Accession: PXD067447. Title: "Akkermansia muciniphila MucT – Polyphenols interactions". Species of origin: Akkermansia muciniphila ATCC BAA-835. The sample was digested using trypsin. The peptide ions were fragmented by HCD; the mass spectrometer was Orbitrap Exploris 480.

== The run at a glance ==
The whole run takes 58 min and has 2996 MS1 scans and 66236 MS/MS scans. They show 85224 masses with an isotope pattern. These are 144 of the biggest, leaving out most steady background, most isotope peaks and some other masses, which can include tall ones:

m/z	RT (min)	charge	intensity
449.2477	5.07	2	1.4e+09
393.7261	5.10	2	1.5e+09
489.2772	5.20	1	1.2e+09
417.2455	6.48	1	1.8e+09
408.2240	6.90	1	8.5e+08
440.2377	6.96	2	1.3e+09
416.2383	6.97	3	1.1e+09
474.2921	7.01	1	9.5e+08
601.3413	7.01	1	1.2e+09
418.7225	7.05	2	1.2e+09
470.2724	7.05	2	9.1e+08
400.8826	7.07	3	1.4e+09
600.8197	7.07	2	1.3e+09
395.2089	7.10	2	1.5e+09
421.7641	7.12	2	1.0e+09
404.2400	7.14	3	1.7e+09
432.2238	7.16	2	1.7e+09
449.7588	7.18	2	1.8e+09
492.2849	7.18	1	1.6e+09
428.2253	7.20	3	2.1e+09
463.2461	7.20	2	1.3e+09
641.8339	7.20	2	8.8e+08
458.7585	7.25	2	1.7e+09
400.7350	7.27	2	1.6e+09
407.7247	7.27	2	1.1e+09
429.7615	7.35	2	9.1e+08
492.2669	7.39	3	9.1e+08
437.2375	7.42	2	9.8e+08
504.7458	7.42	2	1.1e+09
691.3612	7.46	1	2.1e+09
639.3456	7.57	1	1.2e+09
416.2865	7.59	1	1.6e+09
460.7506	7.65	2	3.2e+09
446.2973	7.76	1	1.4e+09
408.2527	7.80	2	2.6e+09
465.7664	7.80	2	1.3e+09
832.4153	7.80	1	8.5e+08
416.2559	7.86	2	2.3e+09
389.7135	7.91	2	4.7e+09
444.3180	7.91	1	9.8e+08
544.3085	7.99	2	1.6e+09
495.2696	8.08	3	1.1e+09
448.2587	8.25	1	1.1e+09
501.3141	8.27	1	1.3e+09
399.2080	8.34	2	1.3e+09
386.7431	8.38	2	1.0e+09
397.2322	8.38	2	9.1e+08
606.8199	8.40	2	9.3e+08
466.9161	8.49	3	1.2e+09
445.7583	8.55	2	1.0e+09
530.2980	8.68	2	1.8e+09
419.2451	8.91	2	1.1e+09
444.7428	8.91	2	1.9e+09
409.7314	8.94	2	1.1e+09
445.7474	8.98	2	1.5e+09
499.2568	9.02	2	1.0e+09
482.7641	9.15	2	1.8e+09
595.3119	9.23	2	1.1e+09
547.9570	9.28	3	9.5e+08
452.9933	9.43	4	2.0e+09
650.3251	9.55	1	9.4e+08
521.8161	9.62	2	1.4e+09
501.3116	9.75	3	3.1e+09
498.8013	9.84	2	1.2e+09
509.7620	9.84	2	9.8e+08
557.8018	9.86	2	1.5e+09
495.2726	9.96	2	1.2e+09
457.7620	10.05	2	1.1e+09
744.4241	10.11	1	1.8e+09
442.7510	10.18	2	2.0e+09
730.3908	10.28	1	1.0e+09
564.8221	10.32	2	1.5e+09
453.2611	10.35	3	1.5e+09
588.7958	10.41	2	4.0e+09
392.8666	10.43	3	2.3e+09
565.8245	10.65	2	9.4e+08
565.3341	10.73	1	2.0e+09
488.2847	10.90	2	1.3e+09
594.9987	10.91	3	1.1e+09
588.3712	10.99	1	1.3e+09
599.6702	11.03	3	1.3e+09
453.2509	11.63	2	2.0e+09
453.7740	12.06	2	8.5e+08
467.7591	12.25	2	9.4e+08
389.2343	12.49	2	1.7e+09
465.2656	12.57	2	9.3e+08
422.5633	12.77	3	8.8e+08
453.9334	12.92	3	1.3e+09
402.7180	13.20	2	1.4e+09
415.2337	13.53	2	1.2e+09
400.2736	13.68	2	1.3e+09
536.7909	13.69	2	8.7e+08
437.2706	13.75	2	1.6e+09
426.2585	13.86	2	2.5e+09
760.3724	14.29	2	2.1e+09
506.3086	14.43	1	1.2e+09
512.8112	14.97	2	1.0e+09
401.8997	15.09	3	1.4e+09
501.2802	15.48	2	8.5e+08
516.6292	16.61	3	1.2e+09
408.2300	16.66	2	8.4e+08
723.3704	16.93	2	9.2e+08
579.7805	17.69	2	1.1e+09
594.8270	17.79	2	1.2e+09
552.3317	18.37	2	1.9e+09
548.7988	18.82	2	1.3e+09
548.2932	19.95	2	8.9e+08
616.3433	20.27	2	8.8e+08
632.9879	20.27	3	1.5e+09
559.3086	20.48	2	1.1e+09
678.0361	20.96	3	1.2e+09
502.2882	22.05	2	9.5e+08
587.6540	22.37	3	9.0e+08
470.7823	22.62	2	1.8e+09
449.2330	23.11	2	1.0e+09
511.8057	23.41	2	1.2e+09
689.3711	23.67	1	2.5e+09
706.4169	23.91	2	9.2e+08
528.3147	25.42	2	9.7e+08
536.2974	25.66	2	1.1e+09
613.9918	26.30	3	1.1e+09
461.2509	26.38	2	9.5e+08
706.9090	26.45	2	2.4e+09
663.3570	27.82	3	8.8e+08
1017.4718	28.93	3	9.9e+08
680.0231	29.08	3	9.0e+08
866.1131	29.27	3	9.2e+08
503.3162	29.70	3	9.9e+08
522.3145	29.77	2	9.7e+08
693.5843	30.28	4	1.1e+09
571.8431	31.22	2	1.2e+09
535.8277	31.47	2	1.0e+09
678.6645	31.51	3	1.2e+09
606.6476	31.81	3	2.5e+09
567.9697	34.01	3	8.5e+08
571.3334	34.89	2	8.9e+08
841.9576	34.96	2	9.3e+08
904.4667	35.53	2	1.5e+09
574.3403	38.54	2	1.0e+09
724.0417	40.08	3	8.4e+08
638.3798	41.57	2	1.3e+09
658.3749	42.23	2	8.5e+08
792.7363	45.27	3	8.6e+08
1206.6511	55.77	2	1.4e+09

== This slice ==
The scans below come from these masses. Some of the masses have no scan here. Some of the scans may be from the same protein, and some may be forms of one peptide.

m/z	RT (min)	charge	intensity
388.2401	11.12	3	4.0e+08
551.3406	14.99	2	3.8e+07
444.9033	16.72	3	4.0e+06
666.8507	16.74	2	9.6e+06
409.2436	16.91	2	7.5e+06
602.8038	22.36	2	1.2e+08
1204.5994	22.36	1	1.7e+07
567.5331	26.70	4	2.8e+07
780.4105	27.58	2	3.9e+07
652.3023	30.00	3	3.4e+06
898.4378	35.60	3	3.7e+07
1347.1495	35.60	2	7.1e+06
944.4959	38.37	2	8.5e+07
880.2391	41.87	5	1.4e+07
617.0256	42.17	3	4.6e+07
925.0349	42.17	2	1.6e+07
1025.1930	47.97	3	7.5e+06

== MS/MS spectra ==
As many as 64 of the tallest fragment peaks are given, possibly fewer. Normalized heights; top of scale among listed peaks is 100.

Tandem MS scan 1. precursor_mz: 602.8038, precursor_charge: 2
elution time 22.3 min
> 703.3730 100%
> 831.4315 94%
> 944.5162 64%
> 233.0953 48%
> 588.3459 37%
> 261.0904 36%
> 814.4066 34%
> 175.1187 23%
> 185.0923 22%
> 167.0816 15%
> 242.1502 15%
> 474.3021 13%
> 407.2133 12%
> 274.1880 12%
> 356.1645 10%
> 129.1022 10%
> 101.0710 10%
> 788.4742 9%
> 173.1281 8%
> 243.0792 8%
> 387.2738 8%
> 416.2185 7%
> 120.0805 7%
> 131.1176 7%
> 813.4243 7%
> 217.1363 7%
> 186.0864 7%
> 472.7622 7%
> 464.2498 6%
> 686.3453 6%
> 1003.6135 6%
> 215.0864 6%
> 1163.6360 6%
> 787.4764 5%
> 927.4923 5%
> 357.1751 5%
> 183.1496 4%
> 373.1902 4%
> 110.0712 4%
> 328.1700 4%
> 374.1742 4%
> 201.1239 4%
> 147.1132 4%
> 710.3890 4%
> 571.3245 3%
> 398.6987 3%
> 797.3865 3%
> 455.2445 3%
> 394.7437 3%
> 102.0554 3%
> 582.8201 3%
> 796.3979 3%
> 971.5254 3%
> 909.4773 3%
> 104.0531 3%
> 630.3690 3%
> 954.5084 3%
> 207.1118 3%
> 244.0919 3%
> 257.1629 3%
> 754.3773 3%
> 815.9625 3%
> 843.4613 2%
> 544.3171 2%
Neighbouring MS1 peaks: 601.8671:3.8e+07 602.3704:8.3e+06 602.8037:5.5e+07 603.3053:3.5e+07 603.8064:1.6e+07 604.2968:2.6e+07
Annotation: Imm-Q (101.0710) | a(1)+ (102.0554) | Imm-M (104.0531) | int(SL-CO) (173.1281) | y(1)+ (175.1187) | int(SL) (201.1239) | a(2)+ (233.0953) | int(LQ) (242.1502) | b(2)-H2O+ (243.0792) | int(QD) (244.0919) | y(2)-NH3+ (257.1629) | b(2)+ (261.0904) | y(2)+ (274.1880) | b(3)-H2O+ (356.1645) | int(LQD) (357.1751) | int(MLQ) (373.1902) | b(3)+ (374.1742) | y(3)+ (387.2738) | y(7)-H2O++ (407.2133) | y(7)++ (416.2185) | y(8)-NH3++ (464.2498) | y(8)++ (472.7622) | y(4)+ (474.3021) | y(5)-NH3+ (571.3245) | y(5)+ (588.3459) | y(6)-NH3+ (686.3453) | y(6)+ (703.3730) | y(7)-H2O+ (813.4243) | y(7)-NH3+ (814.4066) | y(7)+ (831.4315) | y(8)-NH3+ (927.4923) | y(8)+ (944.5162)
Assignment: EMLQDNSLVR (confidence 99%)
Source protein: Chaperone protein HtpG (htpG, B2UP42)

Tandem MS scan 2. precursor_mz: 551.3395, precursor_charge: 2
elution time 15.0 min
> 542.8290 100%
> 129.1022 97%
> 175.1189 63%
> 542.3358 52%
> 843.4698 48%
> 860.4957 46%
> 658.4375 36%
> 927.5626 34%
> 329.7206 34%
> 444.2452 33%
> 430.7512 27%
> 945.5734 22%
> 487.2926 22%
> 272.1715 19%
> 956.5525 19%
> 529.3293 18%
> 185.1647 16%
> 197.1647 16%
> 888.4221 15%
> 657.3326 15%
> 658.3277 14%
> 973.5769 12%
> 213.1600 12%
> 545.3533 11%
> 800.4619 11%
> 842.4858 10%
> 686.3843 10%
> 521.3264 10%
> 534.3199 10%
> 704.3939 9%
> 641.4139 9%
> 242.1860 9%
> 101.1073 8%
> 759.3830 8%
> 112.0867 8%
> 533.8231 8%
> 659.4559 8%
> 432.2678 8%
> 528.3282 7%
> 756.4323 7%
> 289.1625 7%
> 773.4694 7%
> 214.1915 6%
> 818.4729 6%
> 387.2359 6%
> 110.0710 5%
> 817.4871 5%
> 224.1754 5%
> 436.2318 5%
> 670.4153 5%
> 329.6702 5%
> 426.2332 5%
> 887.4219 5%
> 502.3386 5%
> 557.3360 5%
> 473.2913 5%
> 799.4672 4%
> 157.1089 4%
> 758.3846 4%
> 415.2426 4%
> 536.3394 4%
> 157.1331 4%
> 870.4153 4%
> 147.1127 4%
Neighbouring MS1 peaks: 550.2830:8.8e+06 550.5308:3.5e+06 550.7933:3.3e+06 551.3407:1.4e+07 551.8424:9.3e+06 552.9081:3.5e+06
Annotation: a(1)+ (101.1073) | Imm-R-NH3 (112.0867) | y(1)-H2O+ (157.1089) | y(1)+ (175.1189) | a(2)+ (214.1915) | b(2)-H2O+ (224.1754) | b(2)+ (242.1860) | y(5)++ (329.7206) | y(6)++ (387.2359) | y(3)-NH3+ (415.2426) | b(4)-H2O+ (426.2332) | y(7)++ (430.7512) | y(3)+ (432.2678) | b(4)+ (444.2452) | y(8)++ (487.2926) | y(4)-NH3+ (528.3282) | parent-H2O++ (542.3358) | parent-NH3++ (542.8290) | y(4)+ (545.3533) | b(5)+ (557.3360) | y(5)-NH3+ (641.4139) | y(5)+ (658.4375) | b(6)+ (670.4153) | y(6)-NH3+ (756.4323) | y(6)+ (773.4694) | y(7)-H2O+ (842.4858) | y(7)-NH3+ (843.4698) | y(7)+ (860.4957) | b(8)+ (927.5626) | y(8)-NH3+ (956.5525) | y(8)+ (973.5769)
Assignment: KISDIITRR (confidence 99%)
Source protein: Chaperone protein HtpG (htpG, B2UP42)

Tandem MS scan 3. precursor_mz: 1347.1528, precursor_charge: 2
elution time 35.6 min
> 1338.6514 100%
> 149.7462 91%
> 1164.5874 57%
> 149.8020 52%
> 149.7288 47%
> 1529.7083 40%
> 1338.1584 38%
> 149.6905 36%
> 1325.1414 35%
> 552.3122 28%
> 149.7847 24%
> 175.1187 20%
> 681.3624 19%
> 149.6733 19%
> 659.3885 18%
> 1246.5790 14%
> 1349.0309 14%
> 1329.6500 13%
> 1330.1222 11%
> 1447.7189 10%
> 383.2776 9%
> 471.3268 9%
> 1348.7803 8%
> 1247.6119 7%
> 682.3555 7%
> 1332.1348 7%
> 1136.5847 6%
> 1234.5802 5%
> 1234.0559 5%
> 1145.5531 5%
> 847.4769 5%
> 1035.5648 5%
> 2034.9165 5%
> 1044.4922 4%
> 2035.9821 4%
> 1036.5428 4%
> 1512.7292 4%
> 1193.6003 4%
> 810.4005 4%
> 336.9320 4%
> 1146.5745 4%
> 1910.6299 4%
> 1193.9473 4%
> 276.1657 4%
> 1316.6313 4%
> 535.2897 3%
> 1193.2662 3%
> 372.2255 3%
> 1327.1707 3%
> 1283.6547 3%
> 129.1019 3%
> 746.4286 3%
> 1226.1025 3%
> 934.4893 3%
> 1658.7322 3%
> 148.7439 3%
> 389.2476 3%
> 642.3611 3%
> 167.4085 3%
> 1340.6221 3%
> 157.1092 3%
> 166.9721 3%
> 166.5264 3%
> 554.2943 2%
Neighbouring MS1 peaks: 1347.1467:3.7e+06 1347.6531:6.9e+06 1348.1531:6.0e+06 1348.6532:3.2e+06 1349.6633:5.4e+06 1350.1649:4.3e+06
Annotation: y(1)-H2O+ (157.1092) | y(1)+ (175.1187) | y(2)+ (276.1657) | y(3)-NH3+ (372.2255) | b(3)+ (383.2776) | y(3)+ (389.2476) | y(4)-NH3+ (535.2897) | y(4)+ (552.3122) | b(5)-NH3+ (642.3611) | b(5)+ (659.3885) | y(5)+ (681.3624) | b(6)+ (746.4286) | y(6)+ (810.4005) | b(7)+ (847.4769) | b(8)+ (934.4893) | b(9)+ (1035.5648) | y(8)+ (1044.4922) | y(9)+ (1145.5531) | b(10)-H2O+ (1146.5745) | b(10)+ (1164.5874) | y(21)++ (1234.0559) | y(10)+ (1246.5790) | parent-H2O++ (1338.1584) | parent-NH3++ (1338.6514) | b(13)+ (1447.7189) | y(13)+ (1529.7083) | y(14)+ (1658.7322) | y(18)+ (2034.9165)
Assignment: LLRFESTSTEPGETTSFEEYLTR (confidence 99%)
Source protein: Chaperone protein HtpG (htpG, B2UP42)

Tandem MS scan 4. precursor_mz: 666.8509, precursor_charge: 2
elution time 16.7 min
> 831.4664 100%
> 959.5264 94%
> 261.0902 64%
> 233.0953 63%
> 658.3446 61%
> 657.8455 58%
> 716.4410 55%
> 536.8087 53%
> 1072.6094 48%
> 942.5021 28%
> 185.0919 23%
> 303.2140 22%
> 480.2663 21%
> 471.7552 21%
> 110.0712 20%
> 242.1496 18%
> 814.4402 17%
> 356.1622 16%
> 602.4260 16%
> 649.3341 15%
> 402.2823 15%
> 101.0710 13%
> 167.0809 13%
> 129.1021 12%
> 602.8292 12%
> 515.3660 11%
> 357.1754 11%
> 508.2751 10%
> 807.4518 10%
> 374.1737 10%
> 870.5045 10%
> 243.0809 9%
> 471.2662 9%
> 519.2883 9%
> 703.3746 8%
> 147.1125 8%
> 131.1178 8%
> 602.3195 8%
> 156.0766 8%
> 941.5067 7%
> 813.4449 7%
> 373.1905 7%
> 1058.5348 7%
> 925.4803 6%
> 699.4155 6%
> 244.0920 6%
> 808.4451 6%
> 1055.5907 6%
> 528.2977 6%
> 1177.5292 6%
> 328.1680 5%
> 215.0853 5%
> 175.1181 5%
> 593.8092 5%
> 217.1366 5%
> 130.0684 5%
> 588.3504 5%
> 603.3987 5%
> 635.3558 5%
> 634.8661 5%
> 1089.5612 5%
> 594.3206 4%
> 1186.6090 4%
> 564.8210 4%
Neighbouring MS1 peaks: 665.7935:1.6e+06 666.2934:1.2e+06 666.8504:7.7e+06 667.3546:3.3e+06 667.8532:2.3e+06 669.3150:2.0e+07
Compared with scan 1, the neutral mass is about 128.09 Da heavier. The peaks in common include that scan's b(2)+ and b(3)+. Shifted by that mass: that scan's y(1)+ to 303.2140 (y(2)+ here), y(2)+ to 402.2823 (y(3)+ here), y(3)+ to 515.3660 (y(4)+ here), y(5)+ to 716.4410 (y(6)+ here), y(6)+ to 831.4664 (y(7)+ here).
Annotation: Imm-Q (101.0710) | y(1)-H2O+ (129.1021) | y(1)+ (147.1125) | a(2)+ (233.0953) | int(LQ) (242.1496) | b(2)-H2O+ (243.0809) | int(QD) (244.0920) | b(2)+ (261.0902) | y(2)+ (303.2140) | b(3)-H2O+ (356.1622) | int(LQD) (357.1754) | int(MLQ) (373.1905) | b(3)+ (374.1737) | y(3)+ (402.2823) | y(8)-H2O++ (471.2662) | y(8)-NH3++ (471.7552) | y(8)++ (480.2663) | y(4)+ (515.3660) | y(9)-NH3++ (528.2977) | y(9)++ (536.8087) | parent-H2O++ (657.8455) | parent-H2O++ isotope (658.3446) | y(6)-NH3+ (699.4155) | y(6)+ (716.4410) | y(7)-NH3+ (814.4402) | y(7)+ (831.4664) | y(8)-H2O+ (941.5067) | y(8)-NH3+ (942.5021) | y(8)+ (959.5264) | y(9)-NH3+ (1055.5907) | y(9)+ (1072.6094)
Assignment: EMLQDNSLVRK (confidence 99%)
Source protein: Chaperone protein HtpG (htpG, B2UP42)

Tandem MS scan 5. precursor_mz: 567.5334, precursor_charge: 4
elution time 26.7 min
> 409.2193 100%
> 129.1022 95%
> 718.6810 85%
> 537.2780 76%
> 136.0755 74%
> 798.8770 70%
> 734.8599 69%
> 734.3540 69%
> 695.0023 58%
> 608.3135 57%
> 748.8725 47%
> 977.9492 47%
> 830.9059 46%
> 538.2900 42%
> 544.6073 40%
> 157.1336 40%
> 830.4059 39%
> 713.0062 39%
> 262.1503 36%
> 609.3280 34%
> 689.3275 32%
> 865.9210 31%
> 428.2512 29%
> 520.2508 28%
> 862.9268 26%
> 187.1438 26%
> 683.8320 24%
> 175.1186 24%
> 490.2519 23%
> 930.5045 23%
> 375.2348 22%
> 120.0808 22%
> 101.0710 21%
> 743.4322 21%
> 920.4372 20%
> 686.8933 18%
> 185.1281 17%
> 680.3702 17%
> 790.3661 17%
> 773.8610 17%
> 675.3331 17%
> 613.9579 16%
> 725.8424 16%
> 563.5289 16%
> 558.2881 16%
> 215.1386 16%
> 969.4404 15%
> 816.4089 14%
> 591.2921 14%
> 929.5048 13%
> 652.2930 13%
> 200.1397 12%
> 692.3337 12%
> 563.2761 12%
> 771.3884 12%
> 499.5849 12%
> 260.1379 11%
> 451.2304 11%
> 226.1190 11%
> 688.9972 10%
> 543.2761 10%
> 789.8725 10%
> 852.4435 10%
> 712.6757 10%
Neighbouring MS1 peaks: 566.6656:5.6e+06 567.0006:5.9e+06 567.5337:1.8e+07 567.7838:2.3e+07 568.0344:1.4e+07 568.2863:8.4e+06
Annotation: Imm-Q (101.0710) | Imm-F (120.0808) | Imm-Y (136.0755) | a(2)+ (157.1336) | y(1)+ (175.1186) | b(2)+ (185.1281) | int(AK) (200.1397) | y(4)-H2O++ (260.1379) | y(2)+ (262.1503) | y(3)+ (409.2193) | b(4)+ (428.2512) | b(8)++ (451.2304) | b(12)+++ (499.5849) | y(4)-NH3+ (520.2508) | y(4)+ (537.2780) | b(5)+ (543.2761) | parent-NH3++++ (563.2761) | parent-NH3++++ isotope (563.5289) | y(5)-NH3+ (591.2921) | y(5)+ (608.3135) | y(14)+++ (613.9579) | b(11)++ (675.3331) | y(10)++ (683.8320) | y(16)+++ (695.0023) | y(17)+++ (718.6810) | y(11)-NH3++ (725.8424) | y(11)++ (734.3540) | y(11)++ isotope (734.8599) | b(12)++ (748.8725) | y(6)+ (771.3884) | y(12)-H2O++ (789.8725) | y(12)-NH3++ (790.3661) | y(12)++ (798.8770) | b(13)++ (830.4059) | b(13)++ isotope (830.9059) | y(13)++ (862.9268) | b(14)++ (865.9210) | y(14)++ (920.4372) | y(15)-NH3++ (969.4404) | y(15)++ (977.9492)
Assignment: LAKDDKETYREFYAQFSR (confidence 99%)
Source protein: Chaperone protein HtpG (htpG, B2UP42)

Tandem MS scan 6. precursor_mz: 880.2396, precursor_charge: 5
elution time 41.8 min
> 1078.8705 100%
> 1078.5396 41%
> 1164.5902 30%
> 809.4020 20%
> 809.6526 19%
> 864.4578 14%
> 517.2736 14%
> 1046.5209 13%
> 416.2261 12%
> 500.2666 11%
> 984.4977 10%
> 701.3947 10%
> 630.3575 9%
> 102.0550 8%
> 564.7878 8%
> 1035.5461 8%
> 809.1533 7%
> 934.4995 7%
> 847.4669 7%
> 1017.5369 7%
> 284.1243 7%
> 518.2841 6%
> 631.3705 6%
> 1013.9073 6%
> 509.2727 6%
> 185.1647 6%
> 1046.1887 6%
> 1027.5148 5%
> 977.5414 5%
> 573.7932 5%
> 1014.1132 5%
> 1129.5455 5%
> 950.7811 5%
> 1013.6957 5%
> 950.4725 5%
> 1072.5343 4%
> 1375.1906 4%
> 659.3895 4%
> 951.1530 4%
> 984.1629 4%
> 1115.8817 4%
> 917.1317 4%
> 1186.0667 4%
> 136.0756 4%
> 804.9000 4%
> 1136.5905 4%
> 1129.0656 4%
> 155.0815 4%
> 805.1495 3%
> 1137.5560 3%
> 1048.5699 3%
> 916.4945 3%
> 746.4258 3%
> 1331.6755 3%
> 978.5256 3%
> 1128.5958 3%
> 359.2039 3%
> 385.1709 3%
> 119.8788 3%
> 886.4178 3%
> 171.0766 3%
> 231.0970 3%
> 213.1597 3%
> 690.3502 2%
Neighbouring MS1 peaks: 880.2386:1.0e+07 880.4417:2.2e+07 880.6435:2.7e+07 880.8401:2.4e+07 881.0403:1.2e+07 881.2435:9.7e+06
Compared with scan 3, this peptide measures about 1703.87 Da heavier. Shared peaks include that scan's b(5)+, b(6)+, b(7)+, b(8)+, b(9)+ and b(10)+.
Annotation: Imm-E (102.0550) | Imm-Y (136.0756) | int(PG) (155.0815) | int(TE) (231.0970) | int(EPG) (284.1243) | y(3)+ (359.2039) | int(TEPG) (385.1709) | y(4)+ (416.2261) | b(9)-H2O++ (509.2727) | y(5)+ (517.2736) | b(10)-H2O++ (573.7932) | y(6)+ (630.3575) | b(5)+ (659.3895) | y(7)+ (701.3947) | b(6)+ (746.4258) | b(7)+ (847.4669) | y(8)+ (864.4578) | b(8)-H2O+ (916.4945) | b(8)+ (934.4995) | y(25)+++ (950.4725) | y(9)+ (977.5414) | y(26)+++ (984.1629) | y(26)+++ isotope (984.4977) | b(9)-H2O+ (1017.5369) | b(9)+ (1035.5461) | y(28)+++ (1046.1887) | y(28)+++ isotope (1046.5209) | y(10)+ (1048.5699) | y(29)+++ (1078.5396) | y(29)+++ isotope (1078.8705) | y(20)++ (1128.5958) | a(10)+ (1136.5905) | b(10)+ (1164.5902)
Assignment: LLRFESTSTEPGETTSFEEYLTRMKEGQTAIYALTGPSR (confidence 90%)
Source protein: Chaperone protein HtpG (htpG, B2UP42)

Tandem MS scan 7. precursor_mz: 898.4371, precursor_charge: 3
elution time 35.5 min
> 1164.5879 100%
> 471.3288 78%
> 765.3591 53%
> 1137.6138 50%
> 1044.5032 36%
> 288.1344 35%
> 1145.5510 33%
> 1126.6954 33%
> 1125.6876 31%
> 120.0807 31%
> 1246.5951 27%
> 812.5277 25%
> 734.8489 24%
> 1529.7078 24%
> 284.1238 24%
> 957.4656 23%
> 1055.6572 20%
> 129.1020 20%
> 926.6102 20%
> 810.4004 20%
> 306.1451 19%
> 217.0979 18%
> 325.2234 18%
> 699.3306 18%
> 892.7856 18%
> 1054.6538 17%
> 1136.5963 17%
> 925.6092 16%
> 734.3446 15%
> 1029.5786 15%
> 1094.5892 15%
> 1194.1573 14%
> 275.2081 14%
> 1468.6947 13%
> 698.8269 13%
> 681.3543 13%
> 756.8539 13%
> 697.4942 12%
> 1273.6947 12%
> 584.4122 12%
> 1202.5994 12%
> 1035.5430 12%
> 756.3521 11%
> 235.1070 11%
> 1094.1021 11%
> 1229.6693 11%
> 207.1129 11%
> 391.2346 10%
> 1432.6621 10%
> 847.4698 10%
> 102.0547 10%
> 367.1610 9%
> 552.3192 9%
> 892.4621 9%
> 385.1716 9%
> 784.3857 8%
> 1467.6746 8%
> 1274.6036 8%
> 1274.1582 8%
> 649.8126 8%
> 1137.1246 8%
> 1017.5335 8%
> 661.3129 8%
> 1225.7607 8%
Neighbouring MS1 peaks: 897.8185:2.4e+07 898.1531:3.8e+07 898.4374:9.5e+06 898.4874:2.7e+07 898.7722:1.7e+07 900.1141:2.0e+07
Same neutral mass as scan 3, in a different charge state and at about the same time. Shared peaks include that scan's b(10)+, y(4)+, y(5)+, y(6)+, y(8)+, y(9)+, y(10)+ and y(13)+.
Annotation: Imm-E (102.0547) | Imm-F (120.0807) | int(EPG) (284.1238) | int(TEPG) (385.1716) | y(4)+ (552.3192) | y(5)+ (681.3543) | y(13)-H2O++ (756.3521) | y(13)-NH3++ (756.8539) | y(13)++ (765.3591) | y(6)+ (810.4004) | b(7)+ (847.4698) | y(7)+ (957.4656) | b(9)-H2O+ (1017.5335) | b(9)+ (1035.5430) | y(8)+ (1044.5032) | a(10)+ (1136.5963) | y(9)+ (1145.5510) | b(10)+ (1164.5879) | y(10)+ (1246.5951) | y(12)+ (1432.6621) | y(13)+ (1529.7078)
Assignment: LLRFESTSTEPGETTSFEEYLTR (confidence 99%)
Source protein: Chaperone protein HtpG (htpG, B2UP42)
Probable second peptide in the scan: FSALSEAQGRDYAAVAELDIIPVKK, charge 3, m/z 897.82; its peaks: b(2)+ (235.1070) | y(2)+ (275.2081) | b(3)+ (306.1451) | y(4)+ (471.3288) | y(5)+ (584.4122) | y(6)+ (697.4942) | y(7)+ (812.5277) | y(8)+ (925.6092) | y(9)+ (1054.6538) | y(10)+ (1125.6876)

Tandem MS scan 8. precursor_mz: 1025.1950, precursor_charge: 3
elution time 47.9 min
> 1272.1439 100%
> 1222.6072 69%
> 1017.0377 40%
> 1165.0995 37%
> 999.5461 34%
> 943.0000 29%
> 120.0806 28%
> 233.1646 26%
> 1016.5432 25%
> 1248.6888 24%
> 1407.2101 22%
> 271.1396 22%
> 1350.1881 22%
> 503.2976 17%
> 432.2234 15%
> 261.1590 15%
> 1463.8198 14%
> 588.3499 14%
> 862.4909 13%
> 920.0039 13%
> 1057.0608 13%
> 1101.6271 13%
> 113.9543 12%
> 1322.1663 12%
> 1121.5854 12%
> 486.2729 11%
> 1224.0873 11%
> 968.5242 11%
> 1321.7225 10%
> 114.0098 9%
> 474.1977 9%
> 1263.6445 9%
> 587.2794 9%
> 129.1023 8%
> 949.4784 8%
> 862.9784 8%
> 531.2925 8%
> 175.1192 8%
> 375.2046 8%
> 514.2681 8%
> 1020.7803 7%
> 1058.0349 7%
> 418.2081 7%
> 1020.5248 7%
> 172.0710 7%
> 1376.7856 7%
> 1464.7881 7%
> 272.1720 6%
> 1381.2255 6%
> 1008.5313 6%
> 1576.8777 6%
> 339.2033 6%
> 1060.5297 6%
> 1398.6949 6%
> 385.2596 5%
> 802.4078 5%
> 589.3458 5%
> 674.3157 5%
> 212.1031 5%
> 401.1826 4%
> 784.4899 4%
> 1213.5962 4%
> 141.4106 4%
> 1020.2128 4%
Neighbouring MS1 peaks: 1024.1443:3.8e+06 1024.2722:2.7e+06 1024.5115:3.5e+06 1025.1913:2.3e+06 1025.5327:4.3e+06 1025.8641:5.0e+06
Annotation: Imm-F (120.0806) | int(NG) (172.0710) | y(1)+ (175.1192) | a(2)+ (233.1646) | b(2)+ (261.1590) | int(NGV) (271.1396) | b(3)+ (375.2046) | b(4)+ (432.2234) | a(5)+ (503.2976) | b(5)-NH3+ (514.2681) | b(5)+ (531.2925) | y(5)+ (588.3499) | y(16)++ (943.0000) | y(17)++ (999.5461) | y(18)++ (1057.0608) | y(19)++ (1121.5854) | y(20)++ (1165.0995) | y(21)-H2O++ (1213.5962) | y(21)++ (1222.6072) | y(22)-NH3++ (1263.6445) | y(22)++ (1272.1439) | y(24)++ (1350.1881) | y(25)-NH3++ (1398.6949) | y(25)++ (1407.2101)
Assignment: FLNGVVDSEDLPLNISREMLQDNSLVR (confidence 90%)
Source protein: Chaperone protein HtpG (htpG, B2UP42)

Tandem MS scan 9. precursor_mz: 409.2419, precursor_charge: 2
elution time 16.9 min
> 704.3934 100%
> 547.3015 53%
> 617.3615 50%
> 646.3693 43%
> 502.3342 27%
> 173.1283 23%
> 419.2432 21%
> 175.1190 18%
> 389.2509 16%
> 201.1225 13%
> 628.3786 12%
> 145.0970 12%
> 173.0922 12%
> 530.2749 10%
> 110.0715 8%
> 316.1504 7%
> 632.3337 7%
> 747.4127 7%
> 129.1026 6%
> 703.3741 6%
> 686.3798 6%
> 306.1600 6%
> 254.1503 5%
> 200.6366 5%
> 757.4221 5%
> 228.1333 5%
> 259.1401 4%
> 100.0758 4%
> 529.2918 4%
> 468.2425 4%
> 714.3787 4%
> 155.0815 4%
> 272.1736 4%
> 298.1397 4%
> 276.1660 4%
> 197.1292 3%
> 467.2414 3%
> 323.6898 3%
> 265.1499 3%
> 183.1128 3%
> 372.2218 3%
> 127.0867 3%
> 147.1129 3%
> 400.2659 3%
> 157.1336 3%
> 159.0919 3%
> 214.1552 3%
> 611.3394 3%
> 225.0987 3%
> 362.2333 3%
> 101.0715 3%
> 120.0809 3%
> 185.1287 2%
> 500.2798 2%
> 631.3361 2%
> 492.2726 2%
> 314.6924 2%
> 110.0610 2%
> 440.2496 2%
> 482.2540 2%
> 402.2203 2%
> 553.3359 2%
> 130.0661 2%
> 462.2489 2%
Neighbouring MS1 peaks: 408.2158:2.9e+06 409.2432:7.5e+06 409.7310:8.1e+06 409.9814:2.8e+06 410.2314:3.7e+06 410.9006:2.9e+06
Annotation: a(2)+ (173.1283) | y(1)+ (175.1190) | b(2)-H2O+ (183.1128) | b(2)+ (201.1225) | y(2)-NH3+ (259.1401) | y(2)+ (276.1660) | b(3)-H2O+ (298.1397) | b(3)+ (316.1504) | y(3)-NH3+ (372.2218) | y(3)+ (389.2509) | y(4)+ (502.3342) | y(5)+ (617.3615) | y(6)-H2O+ (686.3798) | y(6)+ (704.3934)
Assignment: ISDIITR (confidence 99%)
Source protein: Chaperone protein HtpG (htpG, B2UP42)

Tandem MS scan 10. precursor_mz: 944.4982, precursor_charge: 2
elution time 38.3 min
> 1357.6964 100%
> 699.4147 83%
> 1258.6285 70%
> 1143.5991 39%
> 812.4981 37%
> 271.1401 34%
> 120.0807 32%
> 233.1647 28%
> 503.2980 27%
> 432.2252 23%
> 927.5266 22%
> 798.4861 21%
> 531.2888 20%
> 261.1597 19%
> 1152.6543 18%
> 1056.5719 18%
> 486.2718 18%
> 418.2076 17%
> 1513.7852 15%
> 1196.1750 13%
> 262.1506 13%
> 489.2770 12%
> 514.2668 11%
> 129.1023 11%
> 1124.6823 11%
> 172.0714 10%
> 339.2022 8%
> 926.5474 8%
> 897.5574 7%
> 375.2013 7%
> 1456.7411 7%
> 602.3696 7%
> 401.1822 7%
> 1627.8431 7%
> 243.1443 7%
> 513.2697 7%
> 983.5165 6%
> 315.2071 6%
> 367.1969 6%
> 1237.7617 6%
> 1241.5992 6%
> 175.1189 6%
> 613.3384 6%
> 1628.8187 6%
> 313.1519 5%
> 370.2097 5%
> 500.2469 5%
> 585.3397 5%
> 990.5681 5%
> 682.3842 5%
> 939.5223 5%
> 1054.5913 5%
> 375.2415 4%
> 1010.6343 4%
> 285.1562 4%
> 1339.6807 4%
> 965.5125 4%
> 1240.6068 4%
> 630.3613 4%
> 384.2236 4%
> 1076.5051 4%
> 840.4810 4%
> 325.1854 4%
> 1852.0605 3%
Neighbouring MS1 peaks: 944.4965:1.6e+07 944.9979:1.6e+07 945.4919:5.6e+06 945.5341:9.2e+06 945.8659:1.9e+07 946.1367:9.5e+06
Compared with scan 8, the neutral mass is about 1185.58 Da lighter. The peaks in common include that scan's b(2)+, b(3)+, b(4)+, b(5)+ and y(1)+.
Annotation: Imm-F (120.0807) | int(NG) (172.0714) | y(1)+ (175.1189) | a(2)+ (233.1647) | b(2)+ (261.1597) | y(2)+ (262.1506) | int(NGV) (271.1401) | int(LNG) (285.1562) | int(PLN) (325.1854) | int(NGVV) (370.2097) | b(3)+ (375.2013) | int(LNGV) (384.2236) | b(4)+ (432.2252) | y(4)+ (489.2770) | a(5)+ (503.2980) | b(5)-NH3+ (514.2668) | b(5)+ (531.2888) | y(5)-NH3+ (585.3397) | a(6)+ (602.3696) | b(6)-NH3+ (613.3384) | b(6)+ (630.3613) | y(6)-NH3+ (682.3842) | y(6)+ (699.4147) | y(7)+ (812.4981) | y(8)+ (927.5266) | y(9)+ (1056.5719) | y(10)+ (1143.5991) | y(11)-H2O+ (1240.6068) | y(11)-NH3+ (1241.5992) | y(11)+ (1258.6285) | y(12)-H2O+ (1339.6807) | y(12)+ (1357.6964) | y(14)+ (1513.7852)
Assignment: FLNGVVDSEDLPLNISR (confidence 99%)
Source protein: Chaperone protein HtpG (htpG, B2UP42)

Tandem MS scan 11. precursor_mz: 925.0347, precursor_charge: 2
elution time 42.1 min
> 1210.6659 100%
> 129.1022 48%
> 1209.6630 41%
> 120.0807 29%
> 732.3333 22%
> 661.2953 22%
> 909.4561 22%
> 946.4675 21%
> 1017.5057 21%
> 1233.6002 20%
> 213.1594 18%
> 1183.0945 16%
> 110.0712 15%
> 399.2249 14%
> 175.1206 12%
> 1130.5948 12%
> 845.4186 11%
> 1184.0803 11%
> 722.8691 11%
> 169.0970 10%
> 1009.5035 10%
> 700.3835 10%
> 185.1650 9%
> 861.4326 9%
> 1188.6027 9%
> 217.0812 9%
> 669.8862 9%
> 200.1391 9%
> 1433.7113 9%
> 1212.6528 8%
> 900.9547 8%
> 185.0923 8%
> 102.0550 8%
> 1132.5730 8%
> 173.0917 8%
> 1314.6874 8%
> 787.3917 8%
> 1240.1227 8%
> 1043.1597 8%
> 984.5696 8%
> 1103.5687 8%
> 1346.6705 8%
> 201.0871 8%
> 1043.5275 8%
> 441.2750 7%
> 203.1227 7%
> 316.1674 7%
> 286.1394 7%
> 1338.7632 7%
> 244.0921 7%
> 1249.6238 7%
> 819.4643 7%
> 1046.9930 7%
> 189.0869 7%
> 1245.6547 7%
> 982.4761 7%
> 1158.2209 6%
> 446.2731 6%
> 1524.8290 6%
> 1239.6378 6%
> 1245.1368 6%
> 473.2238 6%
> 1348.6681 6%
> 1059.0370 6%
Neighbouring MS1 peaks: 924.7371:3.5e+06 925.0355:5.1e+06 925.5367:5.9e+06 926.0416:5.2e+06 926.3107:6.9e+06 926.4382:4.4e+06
Annotation: Imm-E (102.0550) | y(1)+ (175.1206) | a(2)+ (185.1650) | b(2)+ (213.1594) | b(4)+ (441.2750) | y(5)+ (700.3835) | y(10)+ (1209.6630)
Assignment: VLIDAKPEGLLPEWLR (confidence 90%)
Source protein: Chaperone protein HtpG (htpG, B2UP42)

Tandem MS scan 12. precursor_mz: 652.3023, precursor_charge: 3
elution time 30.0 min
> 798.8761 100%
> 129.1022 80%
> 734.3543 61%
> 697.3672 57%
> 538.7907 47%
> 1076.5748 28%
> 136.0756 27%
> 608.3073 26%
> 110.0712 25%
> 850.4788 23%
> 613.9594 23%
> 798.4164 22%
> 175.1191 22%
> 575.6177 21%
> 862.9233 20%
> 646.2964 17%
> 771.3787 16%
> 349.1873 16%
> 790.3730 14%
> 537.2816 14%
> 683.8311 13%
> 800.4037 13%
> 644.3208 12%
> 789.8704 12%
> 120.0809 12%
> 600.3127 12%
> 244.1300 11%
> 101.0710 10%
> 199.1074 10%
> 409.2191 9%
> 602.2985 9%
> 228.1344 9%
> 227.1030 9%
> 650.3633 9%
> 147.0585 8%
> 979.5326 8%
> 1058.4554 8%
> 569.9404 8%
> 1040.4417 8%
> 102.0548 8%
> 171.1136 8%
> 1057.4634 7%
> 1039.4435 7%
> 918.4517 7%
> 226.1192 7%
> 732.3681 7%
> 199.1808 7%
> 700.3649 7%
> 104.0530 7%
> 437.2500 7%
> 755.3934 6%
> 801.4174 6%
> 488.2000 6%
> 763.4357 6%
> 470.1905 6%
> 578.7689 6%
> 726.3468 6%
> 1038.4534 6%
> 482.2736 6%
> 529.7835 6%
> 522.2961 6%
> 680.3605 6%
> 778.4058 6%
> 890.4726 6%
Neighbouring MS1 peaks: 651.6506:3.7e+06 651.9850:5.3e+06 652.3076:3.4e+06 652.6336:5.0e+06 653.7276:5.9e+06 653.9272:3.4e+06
Relative to scan 5, the neutral mass is about 312.22 Da lighter. Recurring here: scan 5's y(3)+, y(4)+, y(6)+, y(10)++, y(11)++, y(12)++, y(13)++ and y(14)+++.
Annotation: Imm-Q (101.0710) | Imm-E (102.0548) | Imm-F (120.0809) | Imm-Y (136.0756) | y(1)+ (175.1191) | y(3)+ (409.2191) | b(4)-H2O+ (470.1905) | b(4)+ (488.2000) | y(4)+ (537.2816) | y(13)+++ (575.6177) | y(9)++ (602.2985) | y(14)+++ (613.9594) | parent-H2O+++ (646.2964) | y(10)++ (683.8311) | y(11)++ (734.3543) | y(6)+ (771.3787) | y(12)-H2O++ (789.8704) | y(12)-H2O++ isotope (790.3730) | y(12)++ (798.8761) | y(13)++ (862.9233) | y(7)+ (918.4517)
Assignment: DDKETYREFYAQFSR (confidence 99%)
Source protein: Chaperone protein HtpG (htpG, B2UP42)

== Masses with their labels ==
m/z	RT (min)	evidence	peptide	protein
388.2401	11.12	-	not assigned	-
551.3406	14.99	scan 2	KISDIITRR	htpG
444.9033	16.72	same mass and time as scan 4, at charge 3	EMLQDNSLVRK	htpG
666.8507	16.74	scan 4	EMLQDNSLVRK	htpG
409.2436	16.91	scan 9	ISDIITR	htpG
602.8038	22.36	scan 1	EMLQDNSLVR	htpG
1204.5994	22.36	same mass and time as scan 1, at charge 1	EMLQDNSLVR	htpG
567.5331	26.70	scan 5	LAKDDKETYREFYAQFSR	htpG
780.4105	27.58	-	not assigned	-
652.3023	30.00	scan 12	DDKETYREFYAQFSR	htpG
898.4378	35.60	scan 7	LLRFESTSTEPGETTSFEEYLTR	htpG
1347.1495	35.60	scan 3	LLRFESTSTEPGETTSFEEYLTR	htpG
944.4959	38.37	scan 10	FLNGVVDSEDLPLNISR	htpG
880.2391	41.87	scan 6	LLRFESTSTEPGETTSFEEYLTRMKEGQTAIYALTGPSR	htpG
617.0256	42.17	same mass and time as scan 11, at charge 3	VLIDAKPEGLLPEWLR	htpG
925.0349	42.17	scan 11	VLIDAKPEGLLPEWLR	htpG
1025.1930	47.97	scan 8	FLNGVVDSEDLPLNISREMLQDNSLVR	htpG

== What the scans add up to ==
- Scans 1, 2, 3, 4, 5, 6, 7, 8, 9, 10, 11 and 12: 11 peptides of Chaperone protein HtpG (htpG, B2UP42). These scans cover residues 291-342, 350-367 and 386-424 of its 613 residues.